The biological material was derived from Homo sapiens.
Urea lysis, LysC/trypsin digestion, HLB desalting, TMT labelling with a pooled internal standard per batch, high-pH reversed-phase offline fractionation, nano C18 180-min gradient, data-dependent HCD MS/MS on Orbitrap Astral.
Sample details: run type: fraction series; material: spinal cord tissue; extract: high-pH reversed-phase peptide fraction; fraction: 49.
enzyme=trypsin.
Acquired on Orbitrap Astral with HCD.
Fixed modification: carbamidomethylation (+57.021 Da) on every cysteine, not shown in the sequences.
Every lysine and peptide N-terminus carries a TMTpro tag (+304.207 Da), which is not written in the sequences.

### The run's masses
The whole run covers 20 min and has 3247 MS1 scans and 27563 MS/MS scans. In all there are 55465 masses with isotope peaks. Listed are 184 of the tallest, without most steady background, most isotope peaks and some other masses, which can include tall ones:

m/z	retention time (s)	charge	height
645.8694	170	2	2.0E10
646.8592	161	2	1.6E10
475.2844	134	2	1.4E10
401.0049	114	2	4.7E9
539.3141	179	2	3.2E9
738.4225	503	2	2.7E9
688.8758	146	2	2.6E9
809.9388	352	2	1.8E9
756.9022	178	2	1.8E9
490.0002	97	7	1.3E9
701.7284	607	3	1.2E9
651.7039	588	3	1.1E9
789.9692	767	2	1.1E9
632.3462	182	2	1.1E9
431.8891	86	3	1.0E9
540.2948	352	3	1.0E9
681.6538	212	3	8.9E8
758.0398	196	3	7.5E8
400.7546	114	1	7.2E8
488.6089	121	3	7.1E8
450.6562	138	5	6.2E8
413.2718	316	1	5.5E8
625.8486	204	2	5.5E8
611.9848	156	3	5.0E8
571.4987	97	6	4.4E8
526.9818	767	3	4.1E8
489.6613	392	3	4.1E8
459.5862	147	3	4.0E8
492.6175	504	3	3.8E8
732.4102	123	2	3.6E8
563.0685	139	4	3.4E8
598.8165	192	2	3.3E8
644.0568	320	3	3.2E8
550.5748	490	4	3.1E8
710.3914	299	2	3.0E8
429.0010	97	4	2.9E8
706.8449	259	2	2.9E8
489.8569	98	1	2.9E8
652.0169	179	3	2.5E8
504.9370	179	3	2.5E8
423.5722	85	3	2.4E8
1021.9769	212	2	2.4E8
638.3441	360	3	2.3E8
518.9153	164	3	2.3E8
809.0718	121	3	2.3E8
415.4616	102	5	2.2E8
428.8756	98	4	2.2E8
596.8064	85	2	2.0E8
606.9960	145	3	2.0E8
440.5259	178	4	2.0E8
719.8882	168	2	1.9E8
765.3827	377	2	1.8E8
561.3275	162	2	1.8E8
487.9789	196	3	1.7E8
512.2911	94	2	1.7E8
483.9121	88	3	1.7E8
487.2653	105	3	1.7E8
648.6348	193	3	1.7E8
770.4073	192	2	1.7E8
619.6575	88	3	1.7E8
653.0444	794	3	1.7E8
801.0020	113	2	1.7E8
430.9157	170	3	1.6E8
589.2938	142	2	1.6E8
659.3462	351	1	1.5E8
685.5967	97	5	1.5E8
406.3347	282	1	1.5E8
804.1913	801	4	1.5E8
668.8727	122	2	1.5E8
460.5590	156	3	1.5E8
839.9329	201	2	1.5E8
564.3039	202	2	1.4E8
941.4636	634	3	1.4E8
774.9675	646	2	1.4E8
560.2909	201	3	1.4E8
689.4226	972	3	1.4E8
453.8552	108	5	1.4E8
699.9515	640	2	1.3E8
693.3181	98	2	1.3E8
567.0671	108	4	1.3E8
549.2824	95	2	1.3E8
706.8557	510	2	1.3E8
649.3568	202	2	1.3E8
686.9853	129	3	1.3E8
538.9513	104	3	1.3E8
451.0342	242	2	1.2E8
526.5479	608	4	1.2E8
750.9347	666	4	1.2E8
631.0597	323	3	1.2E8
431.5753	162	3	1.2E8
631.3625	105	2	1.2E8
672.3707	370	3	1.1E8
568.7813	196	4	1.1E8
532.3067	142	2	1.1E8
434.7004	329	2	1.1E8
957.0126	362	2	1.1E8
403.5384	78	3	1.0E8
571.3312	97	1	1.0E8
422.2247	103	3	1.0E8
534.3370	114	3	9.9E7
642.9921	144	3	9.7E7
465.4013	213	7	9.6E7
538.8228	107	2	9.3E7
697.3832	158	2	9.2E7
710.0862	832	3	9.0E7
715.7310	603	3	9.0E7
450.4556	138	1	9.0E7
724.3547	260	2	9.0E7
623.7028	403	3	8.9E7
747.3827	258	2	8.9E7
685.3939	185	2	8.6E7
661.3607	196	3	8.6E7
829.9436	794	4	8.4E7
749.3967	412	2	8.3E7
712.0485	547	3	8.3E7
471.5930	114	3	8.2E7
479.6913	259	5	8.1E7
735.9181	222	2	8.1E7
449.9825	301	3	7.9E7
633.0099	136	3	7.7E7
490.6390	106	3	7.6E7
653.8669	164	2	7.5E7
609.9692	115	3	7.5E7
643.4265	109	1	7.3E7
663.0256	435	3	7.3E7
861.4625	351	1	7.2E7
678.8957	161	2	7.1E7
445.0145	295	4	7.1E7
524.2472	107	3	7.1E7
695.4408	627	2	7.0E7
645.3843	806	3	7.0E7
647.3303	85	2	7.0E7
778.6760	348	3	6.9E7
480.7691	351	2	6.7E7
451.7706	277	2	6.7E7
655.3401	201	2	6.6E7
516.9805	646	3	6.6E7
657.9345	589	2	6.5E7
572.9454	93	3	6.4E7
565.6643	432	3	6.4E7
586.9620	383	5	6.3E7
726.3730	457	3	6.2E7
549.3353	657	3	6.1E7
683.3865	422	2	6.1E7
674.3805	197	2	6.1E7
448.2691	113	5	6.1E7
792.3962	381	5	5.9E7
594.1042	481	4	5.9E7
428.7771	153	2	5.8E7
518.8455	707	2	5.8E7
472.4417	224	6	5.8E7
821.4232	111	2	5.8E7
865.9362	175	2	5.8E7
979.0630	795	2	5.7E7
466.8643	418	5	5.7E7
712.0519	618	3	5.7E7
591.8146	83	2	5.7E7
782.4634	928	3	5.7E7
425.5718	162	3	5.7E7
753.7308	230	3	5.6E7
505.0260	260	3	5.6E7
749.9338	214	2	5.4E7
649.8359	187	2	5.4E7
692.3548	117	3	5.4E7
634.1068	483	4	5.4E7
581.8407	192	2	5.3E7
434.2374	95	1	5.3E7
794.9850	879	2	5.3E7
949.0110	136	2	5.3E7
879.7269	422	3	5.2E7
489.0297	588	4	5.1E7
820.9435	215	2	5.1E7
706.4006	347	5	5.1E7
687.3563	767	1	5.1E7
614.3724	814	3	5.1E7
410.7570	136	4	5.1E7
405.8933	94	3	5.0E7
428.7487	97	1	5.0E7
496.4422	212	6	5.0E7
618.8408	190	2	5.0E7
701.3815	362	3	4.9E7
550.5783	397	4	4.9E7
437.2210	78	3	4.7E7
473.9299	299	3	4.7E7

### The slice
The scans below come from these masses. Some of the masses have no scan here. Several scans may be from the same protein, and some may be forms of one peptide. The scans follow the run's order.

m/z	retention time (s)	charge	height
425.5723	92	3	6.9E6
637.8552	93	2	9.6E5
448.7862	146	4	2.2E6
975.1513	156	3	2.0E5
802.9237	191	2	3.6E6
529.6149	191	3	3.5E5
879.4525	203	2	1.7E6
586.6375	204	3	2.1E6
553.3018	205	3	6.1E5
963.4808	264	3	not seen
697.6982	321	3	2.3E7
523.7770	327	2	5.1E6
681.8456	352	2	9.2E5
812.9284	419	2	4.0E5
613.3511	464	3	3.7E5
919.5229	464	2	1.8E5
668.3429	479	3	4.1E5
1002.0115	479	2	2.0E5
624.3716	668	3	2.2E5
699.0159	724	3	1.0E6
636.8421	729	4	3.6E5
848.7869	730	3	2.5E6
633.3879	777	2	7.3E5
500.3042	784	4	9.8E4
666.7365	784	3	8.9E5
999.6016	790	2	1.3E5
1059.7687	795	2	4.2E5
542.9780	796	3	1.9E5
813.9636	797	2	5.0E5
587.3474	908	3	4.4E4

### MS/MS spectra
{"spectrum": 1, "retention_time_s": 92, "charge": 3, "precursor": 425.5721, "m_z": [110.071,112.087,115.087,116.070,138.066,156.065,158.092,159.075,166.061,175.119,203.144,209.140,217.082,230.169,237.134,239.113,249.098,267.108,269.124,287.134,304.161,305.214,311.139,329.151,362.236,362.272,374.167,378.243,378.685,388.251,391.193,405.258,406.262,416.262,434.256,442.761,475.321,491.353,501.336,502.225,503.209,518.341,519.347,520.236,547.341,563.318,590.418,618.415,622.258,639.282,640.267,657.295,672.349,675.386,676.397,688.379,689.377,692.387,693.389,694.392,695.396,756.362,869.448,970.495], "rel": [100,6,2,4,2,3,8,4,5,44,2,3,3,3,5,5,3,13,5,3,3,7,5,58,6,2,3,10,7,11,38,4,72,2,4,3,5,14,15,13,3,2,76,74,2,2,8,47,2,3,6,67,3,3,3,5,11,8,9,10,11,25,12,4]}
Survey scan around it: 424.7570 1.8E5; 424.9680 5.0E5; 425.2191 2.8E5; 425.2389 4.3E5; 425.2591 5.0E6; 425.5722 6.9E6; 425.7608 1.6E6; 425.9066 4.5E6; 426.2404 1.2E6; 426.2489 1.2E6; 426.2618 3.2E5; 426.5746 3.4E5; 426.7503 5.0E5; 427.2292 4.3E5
Fragment assignments:
  175.119 y(1) +R
  304.161 y(2) +E
  391.193 y(3) +S
  520.236 y(4) +E
  657.295 y(5) +H
  329.151 y(5)^2
  756.362 y(6) +V
  378.685 y(6)^2
  869.448 y(7) +I
  406.262 b(1) +T
  519.347 b(2) +I
  618.415 b(3) +V
  378.243 b(4)^2 +H
  442.761 b(5)^2 +E
  158.092 y(1)-NH3
  287.134 y(2)-NH3
  374.167 y(3)-NH3
  502.225 y(4)-H2O
  503.209 y(4)-NH3
  639.282 y(5)-H2O
  640.267 y(5)-NH3
  501.336 b(2)-H2O
  491.353 a(2)
  590.418 a(3)
  209.140 int. VH-CO
  217.082 int. ES
  237.134 int. VH
  239.113 int. HE-CO
  249.098 int. HE-H2O
  267.108 int. HE
  110.071 Imm-H
  112.087 Imm-R-NH3
  305.214 tag ion
Peptide matches:
1) TIVHESER (0.99)

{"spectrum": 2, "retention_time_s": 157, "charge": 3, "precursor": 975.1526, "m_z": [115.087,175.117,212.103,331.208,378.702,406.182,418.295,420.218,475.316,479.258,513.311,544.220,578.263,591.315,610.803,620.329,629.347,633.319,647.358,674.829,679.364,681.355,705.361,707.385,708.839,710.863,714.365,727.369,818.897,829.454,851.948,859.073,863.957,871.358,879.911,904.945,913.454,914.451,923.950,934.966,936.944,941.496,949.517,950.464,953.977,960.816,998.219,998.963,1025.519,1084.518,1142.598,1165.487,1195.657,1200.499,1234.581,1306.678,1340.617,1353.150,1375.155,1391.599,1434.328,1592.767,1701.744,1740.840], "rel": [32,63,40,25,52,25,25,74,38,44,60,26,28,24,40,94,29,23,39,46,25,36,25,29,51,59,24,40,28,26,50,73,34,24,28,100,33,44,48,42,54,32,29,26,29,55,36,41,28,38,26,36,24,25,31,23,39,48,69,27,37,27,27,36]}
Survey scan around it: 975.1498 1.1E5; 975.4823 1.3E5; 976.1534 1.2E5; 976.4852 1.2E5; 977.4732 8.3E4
Fragment assignments:
  175.117 y(1) +R
  331.208 y(3) +GV
  513.311 b(2) +AH
  378.702 b(4)^2 +QD
  1142.598 b(7) +TQ[Deamidated]R
  420.218 b(5)-H2O^2
Peptide matches:
1) AHQDTQ[Deamidated]RRTSMGGTQQQFVEGVR selected as M+1 (0.30)
2) AHQDTQRRTSMGGTQQ[Deamidated]QFVEGVR selected as M+1 (0.05)
3) AHQDTQRRTSMGGTQQQ[Deamidated]FVEGVR selected as M+1 (0.05)
4) AHQDTQRRTSMGGTQ[Deamidated]QQFVEGVR selected as M+1 (0.05)
5) something unlisted (0.55)

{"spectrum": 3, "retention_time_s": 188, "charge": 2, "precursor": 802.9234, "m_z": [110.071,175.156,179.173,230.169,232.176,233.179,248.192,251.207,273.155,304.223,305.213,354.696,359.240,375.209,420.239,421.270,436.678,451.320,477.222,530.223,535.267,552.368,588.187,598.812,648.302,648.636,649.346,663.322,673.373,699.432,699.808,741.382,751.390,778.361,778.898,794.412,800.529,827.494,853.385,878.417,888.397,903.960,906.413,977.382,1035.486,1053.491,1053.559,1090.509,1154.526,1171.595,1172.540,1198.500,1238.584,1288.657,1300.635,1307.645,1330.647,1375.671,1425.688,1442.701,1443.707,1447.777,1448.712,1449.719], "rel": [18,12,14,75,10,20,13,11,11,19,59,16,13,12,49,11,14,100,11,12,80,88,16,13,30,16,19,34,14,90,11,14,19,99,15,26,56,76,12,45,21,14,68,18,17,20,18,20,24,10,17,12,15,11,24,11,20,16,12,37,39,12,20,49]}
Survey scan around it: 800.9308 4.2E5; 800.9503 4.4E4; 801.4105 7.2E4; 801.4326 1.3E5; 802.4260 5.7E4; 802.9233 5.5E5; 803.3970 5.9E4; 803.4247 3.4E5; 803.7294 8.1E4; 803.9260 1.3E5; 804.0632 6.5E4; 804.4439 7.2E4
Fragment assignments:
  451.320 y(1) +K
  552.368 y(2) +T
  699.432 y(3) +F
  827.494 y(5) +GA
  420.239 b(1) +D
  535.267 b(2) +D
  663.322 b(3) +Q
  778.361 b(4) +D
  906.413 b(6) +GA
  1053.491 b(7) +F
  1154.526 b(8) +T
  1053.559 y(7)-NH3
  888.397 b(6)-H2O
  878.417 a(6)
  794.412 prec-NH3^2
  305.213 tag ion
Peptide matches:
1) DDQDGAFTK (0.99)

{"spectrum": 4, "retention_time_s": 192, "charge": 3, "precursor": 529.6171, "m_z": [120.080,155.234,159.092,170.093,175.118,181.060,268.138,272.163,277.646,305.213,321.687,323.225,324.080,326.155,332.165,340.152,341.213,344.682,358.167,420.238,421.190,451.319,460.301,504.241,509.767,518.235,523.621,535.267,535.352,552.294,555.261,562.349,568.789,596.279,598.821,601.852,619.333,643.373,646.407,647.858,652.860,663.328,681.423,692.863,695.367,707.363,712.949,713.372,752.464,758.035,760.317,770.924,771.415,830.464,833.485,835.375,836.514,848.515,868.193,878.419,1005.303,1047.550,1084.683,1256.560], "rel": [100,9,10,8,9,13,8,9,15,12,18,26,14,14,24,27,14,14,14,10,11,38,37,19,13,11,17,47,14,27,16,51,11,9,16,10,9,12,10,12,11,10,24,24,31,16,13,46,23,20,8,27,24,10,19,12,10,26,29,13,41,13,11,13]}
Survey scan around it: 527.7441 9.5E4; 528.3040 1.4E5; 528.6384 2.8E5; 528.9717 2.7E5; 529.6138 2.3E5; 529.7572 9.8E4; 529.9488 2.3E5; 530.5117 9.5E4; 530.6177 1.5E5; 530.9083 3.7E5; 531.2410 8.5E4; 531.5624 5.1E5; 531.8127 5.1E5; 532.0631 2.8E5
Compared with scan 3, the neutral mass is about 18.00 Da lighter. Recurring here: that scan's b(1), b(2), b(3) and y(1). Moved by the same mass: scan 3's y(3) to 681.423.
Fragment assignments:
  451.319 y(1) +K
  681.423 y(3) +FT[Dehydrated]
  341.213 y(3)^2
  752.464 y(4) +A
  420.238 b(1) +D
  535.267 b(2) +D
  663.328 b(3) +Q
  835.375 b(5) +DG
  523.621 prec-H2O^3
  120.080 Imm-F
  305.213 tag ion
Peptide matches:
1) DDQDGAFT[Dehydrated]K (0.85)
2) something unlisted (0.15)

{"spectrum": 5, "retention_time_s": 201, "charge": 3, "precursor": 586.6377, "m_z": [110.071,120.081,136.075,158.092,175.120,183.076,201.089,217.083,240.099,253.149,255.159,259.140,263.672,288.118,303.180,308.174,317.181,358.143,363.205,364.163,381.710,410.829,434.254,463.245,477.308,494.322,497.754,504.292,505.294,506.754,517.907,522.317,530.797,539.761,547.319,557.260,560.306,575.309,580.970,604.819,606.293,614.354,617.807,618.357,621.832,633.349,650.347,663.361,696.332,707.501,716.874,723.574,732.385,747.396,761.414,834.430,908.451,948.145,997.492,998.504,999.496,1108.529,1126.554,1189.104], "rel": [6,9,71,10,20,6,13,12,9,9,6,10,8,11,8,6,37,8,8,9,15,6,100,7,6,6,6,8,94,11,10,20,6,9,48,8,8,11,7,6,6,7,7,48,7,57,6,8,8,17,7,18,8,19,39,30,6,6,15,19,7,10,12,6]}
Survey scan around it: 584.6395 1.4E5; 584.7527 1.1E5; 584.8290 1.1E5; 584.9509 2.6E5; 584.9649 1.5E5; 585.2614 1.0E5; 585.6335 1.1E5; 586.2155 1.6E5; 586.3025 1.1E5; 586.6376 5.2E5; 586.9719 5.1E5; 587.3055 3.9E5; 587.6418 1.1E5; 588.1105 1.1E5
Fragment assignments:
  175.120 y(1) +R
  363.205 y(3) +ST
  547.319 y(5) +LA
  618.357 y(6) +A
  747.396 y(7) +E
  834.430 y(8) +S
  997.492 y(9) +Y
  434.254 b(1) +E
  505.294 b(2) +A
  633.349 b(3) +Q
  761.414 b(4) +Q
  158.092 y(1)-NH3
  259.140 y(2)-NH3
  1108.529 y(10)-NH3
  580.970 prec-NH3^3
  217.083 int. SE
  288.118 int. SEA
  136.075 Imm-Y
Peptide matches:
1) EAQQYSEALASTR (0.99)

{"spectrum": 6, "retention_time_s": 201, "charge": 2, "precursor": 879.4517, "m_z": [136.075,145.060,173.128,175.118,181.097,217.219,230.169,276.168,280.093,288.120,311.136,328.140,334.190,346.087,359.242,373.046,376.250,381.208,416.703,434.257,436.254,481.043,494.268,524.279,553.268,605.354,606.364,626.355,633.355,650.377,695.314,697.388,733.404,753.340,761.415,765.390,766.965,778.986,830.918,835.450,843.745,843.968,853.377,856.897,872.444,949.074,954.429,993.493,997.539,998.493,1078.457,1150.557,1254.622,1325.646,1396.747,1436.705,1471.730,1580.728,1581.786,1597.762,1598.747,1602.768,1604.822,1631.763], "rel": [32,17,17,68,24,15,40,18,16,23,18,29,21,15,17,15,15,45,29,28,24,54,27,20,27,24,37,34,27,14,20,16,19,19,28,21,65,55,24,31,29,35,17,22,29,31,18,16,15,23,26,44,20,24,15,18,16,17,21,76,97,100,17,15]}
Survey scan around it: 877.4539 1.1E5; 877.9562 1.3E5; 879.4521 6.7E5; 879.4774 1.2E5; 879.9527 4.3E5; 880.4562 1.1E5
Same neutral mass as scan 5, in a different charge state and at about the same time. The peaks in common include that scan's b(1), b(3), b(4) and y(1).
Fragment assignments:
  175.118 y(1) +R
  276.168 y(2) +T
  434.257 b(1) +E
  633.355 b(3) +AQ
  761.415 b(4) +Q
  993.493 b(6)-H2O
  605.354 a(3)
  136.075 Imm-Y
Peptide matches:
1) EAQQYSEALASTR (0.90)

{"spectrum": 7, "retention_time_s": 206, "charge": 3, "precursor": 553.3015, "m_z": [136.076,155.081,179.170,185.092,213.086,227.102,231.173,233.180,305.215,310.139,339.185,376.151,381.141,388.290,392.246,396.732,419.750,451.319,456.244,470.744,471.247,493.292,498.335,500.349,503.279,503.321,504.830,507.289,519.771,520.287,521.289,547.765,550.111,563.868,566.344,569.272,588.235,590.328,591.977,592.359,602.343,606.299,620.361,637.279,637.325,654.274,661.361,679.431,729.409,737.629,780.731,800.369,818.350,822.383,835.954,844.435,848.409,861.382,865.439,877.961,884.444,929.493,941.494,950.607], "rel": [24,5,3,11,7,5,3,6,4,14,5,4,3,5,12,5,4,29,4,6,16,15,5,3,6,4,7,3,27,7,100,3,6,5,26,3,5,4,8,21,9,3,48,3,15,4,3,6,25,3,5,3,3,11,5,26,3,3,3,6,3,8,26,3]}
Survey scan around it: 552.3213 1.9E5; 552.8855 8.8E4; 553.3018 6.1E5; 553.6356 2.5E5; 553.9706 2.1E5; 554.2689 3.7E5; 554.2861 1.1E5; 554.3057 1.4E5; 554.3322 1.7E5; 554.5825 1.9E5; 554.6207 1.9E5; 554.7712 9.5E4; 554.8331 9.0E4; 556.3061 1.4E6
Fragment assignments:
  451.319 y(1) +K
  566.344 y(2) +D
  729.409 y(3) +Y
  844.435 y(4) +D
  941.494 y(5) +P
  471.247 y(5)^2
  519.771 y(6)^2 +P
  392.246 b(1) +S
  521.289 b(2) +E
  620.361 b(3) +V
  929.493 b(6) +PPD
  503.279 b(2)-H2O
  602.343 b(3)-H2O
  493.292 a(2)
  592.359 a(3)
  185.092 int. PD-CO
  213.086 int. PD
  310.139 int. PPD
  376.151 int. PDY
  136.076 Imm-Y
  305.215 tag ion
Peptide matches:
1) SEVPPDYDK (0.99)

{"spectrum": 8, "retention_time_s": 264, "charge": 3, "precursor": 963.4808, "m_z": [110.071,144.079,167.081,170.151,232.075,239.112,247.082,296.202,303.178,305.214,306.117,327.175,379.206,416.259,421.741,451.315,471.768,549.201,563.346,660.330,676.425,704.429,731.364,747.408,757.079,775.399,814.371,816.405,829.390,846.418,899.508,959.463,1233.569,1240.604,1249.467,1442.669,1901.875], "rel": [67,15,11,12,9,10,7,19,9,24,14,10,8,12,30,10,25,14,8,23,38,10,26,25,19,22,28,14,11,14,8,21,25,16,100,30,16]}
Fragment assignments:
  303.178 y(2) +QR
  416.259 y(3) +L
  660.330 y(5) +ED
  731.364 y(6) +A
  959.463 y(8) +NN
  704.429 b(4)
  563.346 a(3)
  379.206 int. QLH
  110.071 Imm-H
  305.214 tag ion
Peptide matches:
1) GTQLHEANQQLQFENNAEDLQR selected as M+1 (0.90)

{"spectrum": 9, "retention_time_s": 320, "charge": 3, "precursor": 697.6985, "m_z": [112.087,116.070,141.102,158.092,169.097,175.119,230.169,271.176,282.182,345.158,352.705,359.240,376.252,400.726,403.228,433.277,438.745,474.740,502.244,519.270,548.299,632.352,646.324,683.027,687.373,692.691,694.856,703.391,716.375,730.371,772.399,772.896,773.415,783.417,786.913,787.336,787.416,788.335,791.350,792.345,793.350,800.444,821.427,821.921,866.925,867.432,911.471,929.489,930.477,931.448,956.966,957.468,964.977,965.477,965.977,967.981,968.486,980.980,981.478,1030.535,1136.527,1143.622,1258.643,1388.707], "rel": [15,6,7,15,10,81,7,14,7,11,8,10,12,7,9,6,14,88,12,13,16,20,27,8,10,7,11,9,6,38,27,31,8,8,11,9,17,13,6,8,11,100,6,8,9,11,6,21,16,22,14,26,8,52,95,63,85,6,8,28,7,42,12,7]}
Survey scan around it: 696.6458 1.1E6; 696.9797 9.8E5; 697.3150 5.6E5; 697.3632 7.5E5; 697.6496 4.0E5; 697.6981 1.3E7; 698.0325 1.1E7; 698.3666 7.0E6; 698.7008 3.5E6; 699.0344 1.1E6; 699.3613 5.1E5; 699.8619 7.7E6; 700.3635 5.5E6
Fragment assignments:
  175.119 y(1) +R
  359.240 y(3) +AL
  519.270 y(4) +C
  632.352 y(5) +I
  703.391 y(6) +A
  800.444 y(7) +P
  400.726 y(7)^2
  929.489 y(8) +E
  1030.535 y(9) +T
  1143.622 y(10) +I
  1258.643 y(11) +D
  772.399 y(13)^2 +RE
  376.252 b(1) +A
  433.277 b(2) +G
  548.299 b(3) +D
  352.705 b(4)^2 +R
  474.740 b(6)^2 +ED
  646.324 b(9)^2 +ITE
  1388.707 b(10) +P
  694.856 b(10)^2
  730.371 b(11)^2 +A
  786.913 b(12)^2 +I
  866.925 b(13)^2 +C
  158.092 y(1)-NH3
  271.176 y(2)-NH3
  502.244 y(4)-NH3
  783.417 y(7)-NH3
  911.471 y(8)-H2O
  687.373 b(4)-NH3
  931.448 b(6)-NH3
  141.102 int. PA-CO
  169.097 int. PA
  282.182 int. PAI
  345.158 int. AIC
  112.087 Imm-R-NH3
  772.896 y(13)^2 M+1
  787.416 b(12)^2 M+1
  867.432 b(13)^2 M+1
Peptide matches:
1) AGDREDITEPAICALR (0.99)

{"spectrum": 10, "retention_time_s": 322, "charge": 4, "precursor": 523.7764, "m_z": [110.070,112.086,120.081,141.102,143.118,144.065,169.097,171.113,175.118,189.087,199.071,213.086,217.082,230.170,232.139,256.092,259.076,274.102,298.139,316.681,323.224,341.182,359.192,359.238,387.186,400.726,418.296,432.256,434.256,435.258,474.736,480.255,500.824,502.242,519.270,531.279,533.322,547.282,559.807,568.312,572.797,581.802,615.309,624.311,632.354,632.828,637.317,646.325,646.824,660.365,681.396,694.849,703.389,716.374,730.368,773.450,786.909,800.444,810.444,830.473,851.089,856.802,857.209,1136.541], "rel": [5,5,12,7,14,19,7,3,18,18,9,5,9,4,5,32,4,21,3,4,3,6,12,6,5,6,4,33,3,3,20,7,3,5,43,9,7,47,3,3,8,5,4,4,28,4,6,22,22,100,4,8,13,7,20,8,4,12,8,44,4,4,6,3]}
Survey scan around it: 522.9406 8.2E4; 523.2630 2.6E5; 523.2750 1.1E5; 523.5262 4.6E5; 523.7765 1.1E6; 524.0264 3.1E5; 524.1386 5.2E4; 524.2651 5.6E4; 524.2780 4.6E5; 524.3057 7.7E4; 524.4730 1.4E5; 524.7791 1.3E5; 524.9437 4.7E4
Fragment assignments:
  175.118 y(1) +R
  359.238 y(3) +AL
  519.270 y(4) +C
  632.354 y(5) +I
  316.681 y(5)^2
  703.389 y(6) +A
  800.444 y(7) +P
  400.726 y(7)^2
  474.736 b(6)^2
  531.279 b(7)^2 +I
  581.802 b(8)^2 +T
  646.325 b(9)^2 +E
  694.849 b(10)^2 +P
  730.368 b(11)^2 +A
  786.909 b(12)^2 +I
  502.242 y(4)-NH3
  572.797 b(8)-H2O^2
  637.317 b(9)-H2O^2
  298.139 int. EPA
  112.086 Imm-R-NH3
  646.824 b(9)^2 M+1
Peptide matches:
1) AGDREDITEPAICALR selected as M+1 (0.99)

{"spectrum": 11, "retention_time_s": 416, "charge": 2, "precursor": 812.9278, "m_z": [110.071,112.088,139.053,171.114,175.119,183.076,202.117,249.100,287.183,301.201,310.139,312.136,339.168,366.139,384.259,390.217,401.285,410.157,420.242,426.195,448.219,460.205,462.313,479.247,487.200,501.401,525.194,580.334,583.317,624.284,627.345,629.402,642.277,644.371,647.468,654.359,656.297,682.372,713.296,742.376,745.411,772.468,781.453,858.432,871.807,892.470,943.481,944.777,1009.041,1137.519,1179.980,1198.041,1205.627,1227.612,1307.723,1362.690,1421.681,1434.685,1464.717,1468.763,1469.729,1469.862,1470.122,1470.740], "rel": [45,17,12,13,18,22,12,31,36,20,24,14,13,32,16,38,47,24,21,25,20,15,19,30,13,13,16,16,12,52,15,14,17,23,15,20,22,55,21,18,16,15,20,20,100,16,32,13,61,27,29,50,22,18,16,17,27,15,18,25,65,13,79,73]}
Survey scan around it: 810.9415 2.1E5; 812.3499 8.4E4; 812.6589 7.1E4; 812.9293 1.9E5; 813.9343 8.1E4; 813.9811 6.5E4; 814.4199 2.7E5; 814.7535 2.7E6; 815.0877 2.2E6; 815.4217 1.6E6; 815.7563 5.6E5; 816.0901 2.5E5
Fragment assignments:
  175.119 y(1) +R
  401.285 y(3) +LL
  644.371 y(5) +QD
  943.481 y(8) +PSD
  1205.627 y(10) +YV
  420.242 b(1) +D
  682.372 b(3) +YV
  384.259 y(3)-NH3
  627.345 y(5)-NH3
  742.376 y(6)-NH3
  112.088 Imm-R-NH3
Peptide matches:
1) DYVPSDQDLLR (0.98)

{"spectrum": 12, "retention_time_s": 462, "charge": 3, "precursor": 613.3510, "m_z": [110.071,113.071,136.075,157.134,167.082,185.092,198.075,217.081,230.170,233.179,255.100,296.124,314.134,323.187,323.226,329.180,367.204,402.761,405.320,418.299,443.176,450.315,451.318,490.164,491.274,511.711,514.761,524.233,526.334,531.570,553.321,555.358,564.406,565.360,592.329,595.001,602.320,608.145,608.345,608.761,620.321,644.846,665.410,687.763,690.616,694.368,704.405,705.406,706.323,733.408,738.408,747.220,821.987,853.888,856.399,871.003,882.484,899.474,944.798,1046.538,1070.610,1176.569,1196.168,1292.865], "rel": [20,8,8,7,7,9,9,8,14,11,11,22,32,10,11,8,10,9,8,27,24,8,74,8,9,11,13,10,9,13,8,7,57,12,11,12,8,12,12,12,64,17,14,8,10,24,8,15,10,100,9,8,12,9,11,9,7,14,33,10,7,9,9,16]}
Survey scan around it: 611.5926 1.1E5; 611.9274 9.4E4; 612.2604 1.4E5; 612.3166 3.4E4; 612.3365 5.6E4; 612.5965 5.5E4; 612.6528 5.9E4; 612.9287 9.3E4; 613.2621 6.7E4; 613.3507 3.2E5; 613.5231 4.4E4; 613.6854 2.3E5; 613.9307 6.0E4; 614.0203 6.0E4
Fragment assignments:
  451.318 y(1) +K
  564.406 y(2) +L
  553.321 y(7)^2
  491.274 b(2) +DA
  620.321 b(3) +E
  733.408 b(4) +L
  1046.538 b(7) +PSE
  602.320 b(3)-H2O
  899.474 b(6)-H2O
  592.329 a(3)
  705.406 a(4)
  296.124 int. PSE-H2O
  314.134 int. PSE
  443.176 int. PSEE
Peptide matches:
1) DAELPSEEVLK (0.99)

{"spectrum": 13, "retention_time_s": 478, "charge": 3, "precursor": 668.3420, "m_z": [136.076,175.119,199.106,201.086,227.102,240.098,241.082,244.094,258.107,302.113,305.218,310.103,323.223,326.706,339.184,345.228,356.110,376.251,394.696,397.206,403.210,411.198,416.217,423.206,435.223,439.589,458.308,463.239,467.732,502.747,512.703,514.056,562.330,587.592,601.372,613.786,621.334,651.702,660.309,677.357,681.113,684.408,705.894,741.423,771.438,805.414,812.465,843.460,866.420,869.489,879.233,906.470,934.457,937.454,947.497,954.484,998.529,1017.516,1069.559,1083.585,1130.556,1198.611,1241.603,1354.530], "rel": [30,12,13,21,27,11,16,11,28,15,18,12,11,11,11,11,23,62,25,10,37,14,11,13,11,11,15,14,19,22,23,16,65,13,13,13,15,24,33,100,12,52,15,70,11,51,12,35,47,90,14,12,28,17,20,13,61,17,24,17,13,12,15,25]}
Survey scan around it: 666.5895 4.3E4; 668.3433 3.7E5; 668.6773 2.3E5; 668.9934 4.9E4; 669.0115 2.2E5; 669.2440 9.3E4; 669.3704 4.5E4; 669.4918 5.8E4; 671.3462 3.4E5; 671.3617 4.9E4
Fragment assignments:
  175.119 y(1) +R
  345.228 y(3) +GL
  458.308 y(4) +L
  684.408 y(6) +PE
  741.423 y(7) +G
  812.465 y(8) +A
  869.489 y(9) +G
  998.529 y(10) +E
  1069.559 y(11) +A
  1198.611 y(12) +E
  376.251 b(1) +A
  562.330 b(2) +W
  677.357 b(3) +D
  805.414 b(4) +Q
  934.457 b(5) +E
  906.470 a(5)
  199.106 int. PE-CO
  201.086 int. EA
  227.102 int. PE
  240.098 int. QE-H2O
  244.094 int. DQ
  258.107 int. QE
  302.113 int. WD
  397.206 int. GPEL
Peptide matches:
1) AWDQEAEGAGPELGLR (0.99)

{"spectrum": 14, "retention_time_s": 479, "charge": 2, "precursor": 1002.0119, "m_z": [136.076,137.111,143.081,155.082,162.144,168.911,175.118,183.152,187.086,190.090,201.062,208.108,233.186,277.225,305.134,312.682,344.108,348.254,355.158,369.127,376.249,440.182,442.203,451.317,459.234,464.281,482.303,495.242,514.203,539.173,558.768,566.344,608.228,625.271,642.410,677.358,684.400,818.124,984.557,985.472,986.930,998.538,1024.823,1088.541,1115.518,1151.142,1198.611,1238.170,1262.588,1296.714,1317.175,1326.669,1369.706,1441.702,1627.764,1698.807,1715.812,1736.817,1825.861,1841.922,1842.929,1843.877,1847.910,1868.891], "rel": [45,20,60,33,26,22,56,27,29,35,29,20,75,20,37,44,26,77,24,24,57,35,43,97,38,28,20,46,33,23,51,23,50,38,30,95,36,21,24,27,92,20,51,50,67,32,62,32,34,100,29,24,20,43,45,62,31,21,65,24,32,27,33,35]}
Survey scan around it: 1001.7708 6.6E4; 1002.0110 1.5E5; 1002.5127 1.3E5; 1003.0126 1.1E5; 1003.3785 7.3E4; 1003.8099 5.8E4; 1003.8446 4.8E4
The same neutral mass as scan 13, at another charge and at about the same time. Shared peaks include scan 13's b(1), b(3), y(1), y(6), y(10) and y(12).
Fragment assignments:
  175.118 y(1) +R
  684.400 y(6)
  998.538 y(10)
  1198.611 y(12) +EA
  1326.669 y(13) +Q
  1441.702 y(14) +D
  1627.764 y(15) +W
  376.249 b(1) +A
  677.358 b(3) +WD
  1262.588 b(9)
  1715.812 b(14)
  1698.807 b(14)-NH3
  348.254 a(1)
  355.158 int. AGPE
Peptide matches:
1) AWDQEAEGAGPELGLR (0.99)

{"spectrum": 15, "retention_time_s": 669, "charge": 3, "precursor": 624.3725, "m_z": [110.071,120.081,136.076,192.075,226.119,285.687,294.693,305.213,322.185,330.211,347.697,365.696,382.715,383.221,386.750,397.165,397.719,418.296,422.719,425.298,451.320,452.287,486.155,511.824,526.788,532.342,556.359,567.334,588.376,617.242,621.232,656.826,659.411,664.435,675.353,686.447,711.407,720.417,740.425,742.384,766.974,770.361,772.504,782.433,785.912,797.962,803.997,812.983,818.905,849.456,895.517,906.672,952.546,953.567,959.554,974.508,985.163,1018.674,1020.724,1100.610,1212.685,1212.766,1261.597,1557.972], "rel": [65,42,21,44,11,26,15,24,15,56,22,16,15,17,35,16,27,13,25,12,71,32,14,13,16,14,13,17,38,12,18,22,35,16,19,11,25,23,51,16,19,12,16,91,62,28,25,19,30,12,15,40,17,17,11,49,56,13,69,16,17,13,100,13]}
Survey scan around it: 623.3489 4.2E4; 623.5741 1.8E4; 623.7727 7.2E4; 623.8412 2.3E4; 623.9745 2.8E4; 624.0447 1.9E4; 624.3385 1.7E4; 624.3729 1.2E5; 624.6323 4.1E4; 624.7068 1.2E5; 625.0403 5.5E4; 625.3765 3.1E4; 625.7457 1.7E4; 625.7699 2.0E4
Fragment assignments:
  451.320 y(1) +K
  588.376 y(2) +H
  294.693 y(2)^2
  659.411 y(3) +A
  330.211 y(3)^2
  772.504 y(4) +L
  386.750 y(4)^2
  452.287 b(1) +F
  711.407 b(4) +SAT
  782.433 b(5) +A
  895.517 b(6) +L
  952.546 b(7) +G
  1212.685 b(9) +FL
  959.554 y(6)-NH3
  322.185 int. LAH
  110.071 Imm-H
  120.081 Imm-F
  305.213 tag ion
Peptide matches:
1) FSATALGFLAHK (0.99)

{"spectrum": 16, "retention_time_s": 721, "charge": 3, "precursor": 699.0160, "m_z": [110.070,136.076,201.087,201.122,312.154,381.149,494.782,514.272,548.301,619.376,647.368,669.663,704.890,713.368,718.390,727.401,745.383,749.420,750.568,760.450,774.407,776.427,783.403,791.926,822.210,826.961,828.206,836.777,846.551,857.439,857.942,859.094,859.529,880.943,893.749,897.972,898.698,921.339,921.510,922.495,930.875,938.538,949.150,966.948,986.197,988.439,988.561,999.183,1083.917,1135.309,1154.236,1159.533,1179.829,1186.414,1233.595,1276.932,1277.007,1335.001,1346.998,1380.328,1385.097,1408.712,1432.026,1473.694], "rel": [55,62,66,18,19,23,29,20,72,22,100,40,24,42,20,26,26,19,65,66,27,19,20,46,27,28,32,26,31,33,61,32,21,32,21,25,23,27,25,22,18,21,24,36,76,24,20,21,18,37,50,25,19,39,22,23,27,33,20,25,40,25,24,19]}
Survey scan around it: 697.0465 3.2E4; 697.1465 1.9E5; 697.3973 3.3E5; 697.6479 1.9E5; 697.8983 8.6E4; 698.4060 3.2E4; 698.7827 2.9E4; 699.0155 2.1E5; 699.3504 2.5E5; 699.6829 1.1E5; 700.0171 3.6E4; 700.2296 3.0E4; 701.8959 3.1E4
Fragment assignments:
  548.301 b(2) +EN
  647.368 b(3) +V
  760.450 b(4) +L
  859.529 b(5) +V
  988.561 b(6) +E
  727.401 b(10)^2
  791.926 b(11)^2 +E
  857.439 b(12)^2 +M
  201.087 y(2)-H2O
  381.149 y(6)-H2O^2
  718.390 b(10)-H2O^2
  783.403 b(11)-NH3^2
  619.376 a(3)
  110.070 Imm-H
  136.076 Imm-Y
  857.942 b(12)^2 M+1
Peptide matches:
1) ENVLVETLNHEMYEA (0.99)

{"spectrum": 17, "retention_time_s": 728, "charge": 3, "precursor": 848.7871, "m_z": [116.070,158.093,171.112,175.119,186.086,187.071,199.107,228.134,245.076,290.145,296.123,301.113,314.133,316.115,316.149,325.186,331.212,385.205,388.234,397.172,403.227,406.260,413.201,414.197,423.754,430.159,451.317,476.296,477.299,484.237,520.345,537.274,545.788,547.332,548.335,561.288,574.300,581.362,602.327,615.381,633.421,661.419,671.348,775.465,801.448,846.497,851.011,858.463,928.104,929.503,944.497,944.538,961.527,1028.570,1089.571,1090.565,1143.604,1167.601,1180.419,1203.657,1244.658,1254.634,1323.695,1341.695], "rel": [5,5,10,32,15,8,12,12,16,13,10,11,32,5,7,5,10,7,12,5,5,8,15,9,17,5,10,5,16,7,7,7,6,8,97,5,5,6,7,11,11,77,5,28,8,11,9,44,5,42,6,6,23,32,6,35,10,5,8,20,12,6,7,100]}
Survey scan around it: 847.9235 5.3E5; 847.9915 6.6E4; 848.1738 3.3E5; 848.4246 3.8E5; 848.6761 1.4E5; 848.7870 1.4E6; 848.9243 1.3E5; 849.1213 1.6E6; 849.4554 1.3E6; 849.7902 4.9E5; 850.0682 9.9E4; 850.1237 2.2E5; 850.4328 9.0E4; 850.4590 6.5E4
Fragment assignments:
  175.119 y(1) +R
  290.145 y(2) +D
  403.227 y(3) +L
  615.381 y(5) +VL
  801.448 y(7) +GE
  858.463 y(8) +G
  929.503 y(9) +A
  1028.570 y(10) +V
  1143.604 y(11) +D
  1244.658 y(12) +T
  1341.695 y(13) +P
  671.348 y(13)^2
  406.260 b(1) +T
  477.299 b(2) +A
  548.335 b(3) +A
  661.419 b(4) +I
  775.465 b(5) +N
  846.497 b(6) +A
  961.527 b(7) +D
  1090.565 b(8) +E
  1203.657 b(9) +L
  158.093 y(1)-NH3
  1323.695 y(13)-H2O
  944.497 b(7)-NH3
  520.345 a(3)
  633.421 a(4)
  171.112 int. VA
  186.086 int. NA
  187.071 int. AD
  199.107 int. PT
  228.134 int. IN
  245.076 int. DE
  296.123 int. PTD-H2O
  301.113 int. NAD
  314.133 int. PTD
  316.115 int. ADE
  316.149 int. TDV
  413.201 int. PTDV
  414.197 int. INAD
  430.159 int. NADE
  484.237 int. PTDVA
Peptide matches:
1) TAAINADELPTDVAGGEVLLDR (0.99)

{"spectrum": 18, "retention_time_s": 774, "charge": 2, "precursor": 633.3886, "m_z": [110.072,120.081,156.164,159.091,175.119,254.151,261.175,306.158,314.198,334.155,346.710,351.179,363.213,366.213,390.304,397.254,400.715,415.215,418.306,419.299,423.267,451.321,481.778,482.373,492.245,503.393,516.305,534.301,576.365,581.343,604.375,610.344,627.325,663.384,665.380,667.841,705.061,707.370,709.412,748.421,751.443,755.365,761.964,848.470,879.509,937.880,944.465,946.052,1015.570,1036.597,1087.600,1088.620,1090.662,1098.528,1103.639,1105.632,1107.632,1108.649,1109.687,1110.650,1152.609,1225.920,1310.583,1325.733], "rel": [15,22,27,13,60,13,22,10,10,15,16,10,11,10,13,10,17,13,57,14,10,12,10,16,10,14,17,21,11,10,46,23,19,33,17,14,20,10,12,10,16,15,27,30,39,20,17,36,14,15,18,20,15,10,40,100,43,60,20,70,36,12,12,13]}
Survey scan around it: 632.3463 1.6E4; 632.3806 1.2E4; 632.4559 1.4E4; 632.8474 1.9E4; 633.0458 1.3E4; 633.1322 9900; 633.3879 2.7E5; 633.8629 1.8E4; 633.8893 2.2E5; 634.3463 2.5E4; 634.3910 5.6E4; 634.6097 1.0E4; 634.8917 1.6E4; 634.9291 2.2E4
Fragment assignments:
  175.119 y(1) +R
  848.470 y(6)
  418.306 b(1) +L
  604.375 b(2) +W
  751.443 b(3) +F
  879.509 b(4) +Q
  390.304 a(1)
  120.081 Imm-F
  159.091 Imm-W
Peptide matches:
1) LWFQVLR (0.95)

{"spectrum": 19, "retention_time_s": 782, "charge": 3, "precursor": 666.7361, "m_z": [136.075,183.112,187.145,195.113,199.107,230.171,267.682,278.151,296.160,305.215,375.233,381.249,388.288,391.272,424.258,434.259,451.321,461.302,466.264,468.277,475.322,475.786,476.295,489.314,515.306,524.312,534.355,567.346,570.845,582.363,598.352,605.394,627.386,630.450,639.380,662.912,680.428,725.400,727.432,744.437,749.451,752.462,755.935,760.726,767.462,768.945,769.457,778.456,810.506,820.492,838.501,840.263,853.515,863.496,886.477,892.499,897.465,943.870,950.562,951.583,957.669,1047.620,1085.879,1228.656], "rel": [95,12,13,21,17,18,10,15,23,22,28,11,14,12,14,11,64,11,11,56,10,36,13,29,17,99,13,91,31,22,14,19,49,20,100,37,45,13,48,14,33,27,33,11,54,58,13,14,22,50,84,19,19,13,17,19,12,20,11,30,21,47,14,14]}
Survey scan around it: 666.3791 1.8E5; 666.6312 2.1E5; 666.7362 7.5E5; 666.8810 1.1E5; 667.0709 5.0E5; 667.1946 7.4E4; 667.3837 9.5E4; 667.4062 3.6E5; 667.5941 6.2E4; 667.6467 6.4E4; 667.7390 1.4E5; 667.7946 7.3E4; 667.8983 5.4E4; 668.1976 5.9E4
Fragment assignments:
  451.321 y(1) +K
  582.363 y(2) +M
  639.380 y(3) +G
  752.462 y(4) +L
  853.515 y(5) +T
  950.562 y(6) +P
  475.786 y(6)^2
  1047.620 y(7) +P
  524.312 y(7)^2
  468.277 b(1) +Y
  567.346 b(2) +V
  680.428 b(3) +I
  767.462 b(4) +S
  838.501 b(5) +A
  951.583 b(6) +I
  515.306 y(7)-H2O^2
  749.451 b(4)-H2O
  820.492 b(5)-H2O
  810.506 a(5)
  195.113 int. PP
  199.107 int. PT
  278.151 int. PPT-H2O
  296.160 int. PPT
  466.264 int. PPTLG
  136.075 Imm-Y
  305.215 tag ion
Peptide matches:
1) YVISAIPPTLGMK (0.99)

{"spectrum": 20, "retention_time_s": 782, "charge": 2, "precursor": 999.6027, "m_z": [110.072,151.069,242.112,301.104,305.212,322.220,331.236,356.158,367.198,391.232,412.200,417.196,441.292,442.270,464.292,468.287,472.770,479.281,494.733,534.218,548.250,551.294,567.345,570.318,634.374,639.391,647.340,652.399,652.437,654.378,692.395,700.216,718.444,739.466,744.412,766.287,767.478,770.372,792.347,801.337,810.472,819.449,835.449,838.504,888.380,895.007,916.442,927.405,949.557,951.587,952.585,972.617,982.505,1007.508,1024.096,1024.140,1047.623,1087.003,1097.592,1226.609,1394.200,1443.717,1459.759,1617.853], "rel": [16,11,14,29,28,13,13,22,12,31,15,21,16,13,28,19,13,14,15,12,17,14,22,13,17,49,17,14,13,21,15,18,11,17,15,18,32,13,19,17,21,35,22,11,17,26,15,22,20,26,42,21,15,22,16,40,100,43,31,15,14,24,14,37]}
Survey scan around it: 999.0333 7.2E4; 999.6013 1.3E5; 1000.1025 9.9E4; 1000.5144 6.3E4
The same neutral mass as scan 19, in a different charge state and at about the same time. The peaks in common include that scan's b(2), b(5), b(6), y(3) and y(7).
Fragment assignments:
  639.391 y(3) +GMK
  1047.623 y(7)
  567.345 b(2) +YV
  838.504 b(5) +ISA
  951.587 b(6) +I
  652.437 a(3)
Peptide matches:
1) YVISAIPPTLGMK (0.90)

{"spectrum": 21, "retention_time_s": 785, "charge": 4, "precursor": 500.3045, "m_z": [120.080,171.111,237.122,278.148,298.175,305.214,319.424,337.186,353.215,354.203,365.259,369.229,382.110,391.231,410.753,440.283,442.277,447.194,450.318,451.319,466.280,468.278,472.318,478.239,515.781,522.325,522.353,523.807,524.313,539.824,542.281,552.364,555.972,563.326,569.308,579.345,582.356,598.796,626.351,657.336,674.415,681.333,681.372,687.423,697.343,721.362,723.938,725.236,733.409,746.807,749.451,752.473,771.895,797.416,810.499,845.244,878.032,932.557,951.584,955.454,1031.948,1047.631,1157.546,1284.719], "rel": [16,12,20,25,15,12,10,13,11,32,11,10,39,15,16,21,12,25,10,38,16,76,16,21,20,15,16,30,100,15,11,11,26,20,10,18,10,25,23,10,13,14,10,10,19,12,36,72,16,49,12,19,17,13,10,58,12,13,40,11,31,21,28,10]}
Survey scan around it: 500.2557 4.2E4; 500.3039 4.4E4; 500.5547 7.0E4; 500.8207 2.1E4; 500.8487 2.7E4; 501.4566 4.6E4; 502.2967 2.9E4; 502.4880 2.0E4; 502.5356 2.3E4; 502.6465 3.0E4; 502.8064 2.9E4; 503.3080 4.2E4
Same neutral mass as scan 19, in a different charge state and at about the same time. The peaks in common include scan 19's b(1), b(6), y(1), y(2), y(4), y(7) and y(7)^2.
Fragment assignments:
  451.319 y(1) +K
  582.356 y(2) +M
  752.473 y(4) +LG
  1047.631 y(7) +PPT
  524.313 y(7)^2
  468.278 b(1) +Y
  951.584 b(6)
  932.557 y(6)-H2O
  749.451 b(4)-H2O
  440.283 a(1)
  305.214 tag ion
Peptide matches:
1) YVISAIPPTLGMK (0.90)

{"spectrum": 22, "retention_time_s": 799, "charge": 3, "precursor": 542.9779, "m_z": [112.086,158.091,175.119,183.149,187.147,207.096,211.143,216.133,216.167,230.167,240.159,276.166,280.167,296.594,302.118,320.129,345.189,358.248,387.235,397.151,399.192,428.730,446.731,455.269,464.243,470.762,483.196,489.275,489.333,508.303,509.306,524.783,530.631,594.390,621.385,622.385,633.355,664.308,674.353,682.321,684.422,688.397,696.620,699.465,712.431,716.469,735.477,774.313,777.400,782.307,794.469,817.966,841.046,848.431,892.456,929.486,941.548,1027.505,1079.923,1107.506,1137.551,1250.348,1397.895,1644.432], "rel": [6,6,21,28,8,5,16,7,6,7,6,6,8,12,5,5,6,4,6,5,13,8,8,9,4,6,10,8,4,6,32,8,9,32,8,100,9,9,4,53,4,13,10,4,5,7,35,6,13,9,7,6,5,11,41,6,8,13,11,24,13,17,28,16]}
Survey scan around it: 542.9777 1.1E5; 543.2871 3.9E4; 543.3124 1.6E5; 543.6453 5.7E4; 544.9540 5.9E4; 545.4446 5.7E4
Fragment assignments:
  175.119 y(1) +R
  276.166 y(2) +T
  464.243 y(4) +TS
  682.321 y(6) +SM
  892.456 y(8) +PL
  446.731 y(8)^2
  509.306 b(2) +FG
  622.385 b(3) +L
  735.477 b(4) +L
  158.091 y(1)-NH3
  345.189 y(3)-H2O
  664.308 y(6)-H2O
  777.400 y(7)-H2O
  594.390 a(3)
  183.149 int. LP-CO
  211.143 int. LP
  302.118 int. SMT-H2O
  320.129 int. SMT
  112.086 Imm-R-NH3
Peptide matches:
1) FGLLPLSMTSTR (0.99)

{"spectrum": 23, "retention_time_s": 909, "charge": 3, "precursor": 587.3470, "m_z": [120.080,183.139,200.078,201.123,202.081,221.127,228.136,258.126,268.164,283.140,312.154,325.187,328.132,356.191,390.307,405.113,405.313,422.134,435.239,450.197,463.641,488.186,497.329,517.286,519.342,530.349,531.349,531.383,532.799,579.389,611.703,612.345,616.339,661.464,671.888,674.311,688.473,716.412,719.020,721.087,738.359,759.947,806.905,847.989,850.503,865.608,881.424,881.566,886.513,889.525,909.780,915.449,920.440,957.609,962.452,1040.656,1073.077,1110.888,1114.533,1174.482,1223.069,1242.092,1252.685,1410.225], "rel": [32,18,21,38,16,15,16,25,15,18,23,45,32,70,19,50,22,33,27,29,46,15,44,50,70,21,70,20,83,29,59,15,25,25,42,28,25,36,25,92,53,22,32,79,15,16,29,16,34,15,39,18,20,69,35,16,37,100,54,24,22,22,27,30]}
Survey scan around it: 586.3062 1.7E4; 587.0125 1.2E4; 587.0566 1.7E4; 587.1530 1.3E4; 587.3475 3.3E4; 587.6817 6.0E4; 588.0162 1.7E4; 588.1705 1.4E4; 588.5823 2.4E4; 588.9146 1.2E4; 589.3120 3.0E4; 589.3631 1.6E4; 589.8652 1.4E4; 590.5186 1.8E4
Fragment assignments: none
Peptide matches: not identified

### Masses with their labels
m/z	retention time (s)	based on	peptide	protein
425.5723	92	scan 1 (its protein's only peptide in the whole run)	TIVHESER	COPS4 (rests on one peptide)
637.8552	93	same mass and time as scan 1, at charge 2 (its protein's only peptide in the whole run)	TIVHESER	COPS4 (rests on one peptide)
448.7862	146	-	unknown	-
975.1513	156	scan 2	AHQDTQ[Deamidated]RRTSMGGTQQQFVEGVR selected as M+1 (only a guess)	CTNNB1, if the peptide is right
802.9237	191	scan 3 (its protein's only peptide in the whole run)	DDQDGAFTK	BLMH (rests on one peptide)
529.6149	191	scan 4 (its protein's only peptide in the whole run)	DDQDGAFT[Dehydrated]K	BLMH (rests on one peptide)
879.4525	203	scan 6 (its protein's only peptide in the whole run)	EAQQYSEALASTR	GLIPR2 (rests on one peptide)
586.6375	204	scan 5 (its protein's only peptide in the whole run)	EAQQYSEALASTR	GLIPR2 (rests on one peptide)
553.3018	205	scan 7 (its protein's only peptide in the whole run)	SEVPPDYDK	CCNY (rests on one peptide)
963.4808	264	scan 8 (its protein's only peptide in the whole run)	GTQLHEANQQLQFENNAEDLQR selected as M+1	SPTA1 (rests on one peptide)
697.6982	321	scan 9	AGDREDITEPAICALR	CTNNB1
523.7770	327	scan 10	AGDREDITEPAICALR selected as M+1	CTNNB1
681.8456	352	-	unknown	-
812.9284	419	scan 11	DYVPSDQDLLR	GNAS
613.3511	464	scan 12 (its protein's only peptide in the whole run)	DAELPSEEVLK	RTN3 (rests on one peptide)
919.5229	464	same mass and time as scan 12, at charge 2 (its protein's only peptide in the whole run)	DAELPSEEVLK	RTN3 (rests on one peptide)
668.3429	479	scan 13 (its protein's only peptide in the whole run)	AWDQEAEGAGPELGLR	ALDH16A1 (rests on one peptide)
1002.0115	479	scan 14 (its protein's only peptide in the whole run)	AWDQEAEGAGPELGLR	ALDH16A1 (rests on one peptide)
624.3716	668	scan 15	FSATALGFLAHK	MAOB
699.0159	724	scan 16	ENVLVETLNHEMYEA	MAOB
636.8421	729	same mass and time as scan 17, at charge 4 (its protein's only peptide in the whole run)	TAAINADELPTDVAGGEVLLDR	SPTA1 (rests on one peptide)
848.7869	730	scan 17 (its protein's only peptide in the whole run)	TAAINADELPTDVAGGEVLLDR	SPTA1 (rests on one peptide)
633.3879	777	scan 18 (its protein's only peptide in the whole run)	LWFQVLR	BAIAP3 (rests on one peptide)
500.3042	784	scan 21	YVISAIPPTLGMK	MAOB
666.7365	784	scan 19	YVISAIPPTLGMK	MAOB
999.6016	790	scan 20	YVISAIPPTLGMK	MAOB
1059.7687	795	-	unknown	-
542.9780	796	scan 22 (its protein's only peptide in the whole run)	FGLLPLSMTSTR	COG1 (rests on one peptide)
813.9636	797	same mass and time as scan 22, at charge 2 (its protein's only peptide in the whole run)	FGLLPLSMTSTR	COG1 (rests on one peptide)
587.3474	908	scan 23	unknown	-

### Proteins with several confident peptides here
- Scans 8 and 17: 2 peptides of Spectrin alpha chain, erythrocytic 1 (SPTA1, P02549). These scans cover residues 390-411 and 680-701 of its 2419 residues.
- Scans 15, 16, 19, 20 and 21: 3 peptides of Amine oxidase [flavin-containing] B (MAOB, P27338). These scans cover residues 243-257, 259-271 and 502-513 of its 520 residues.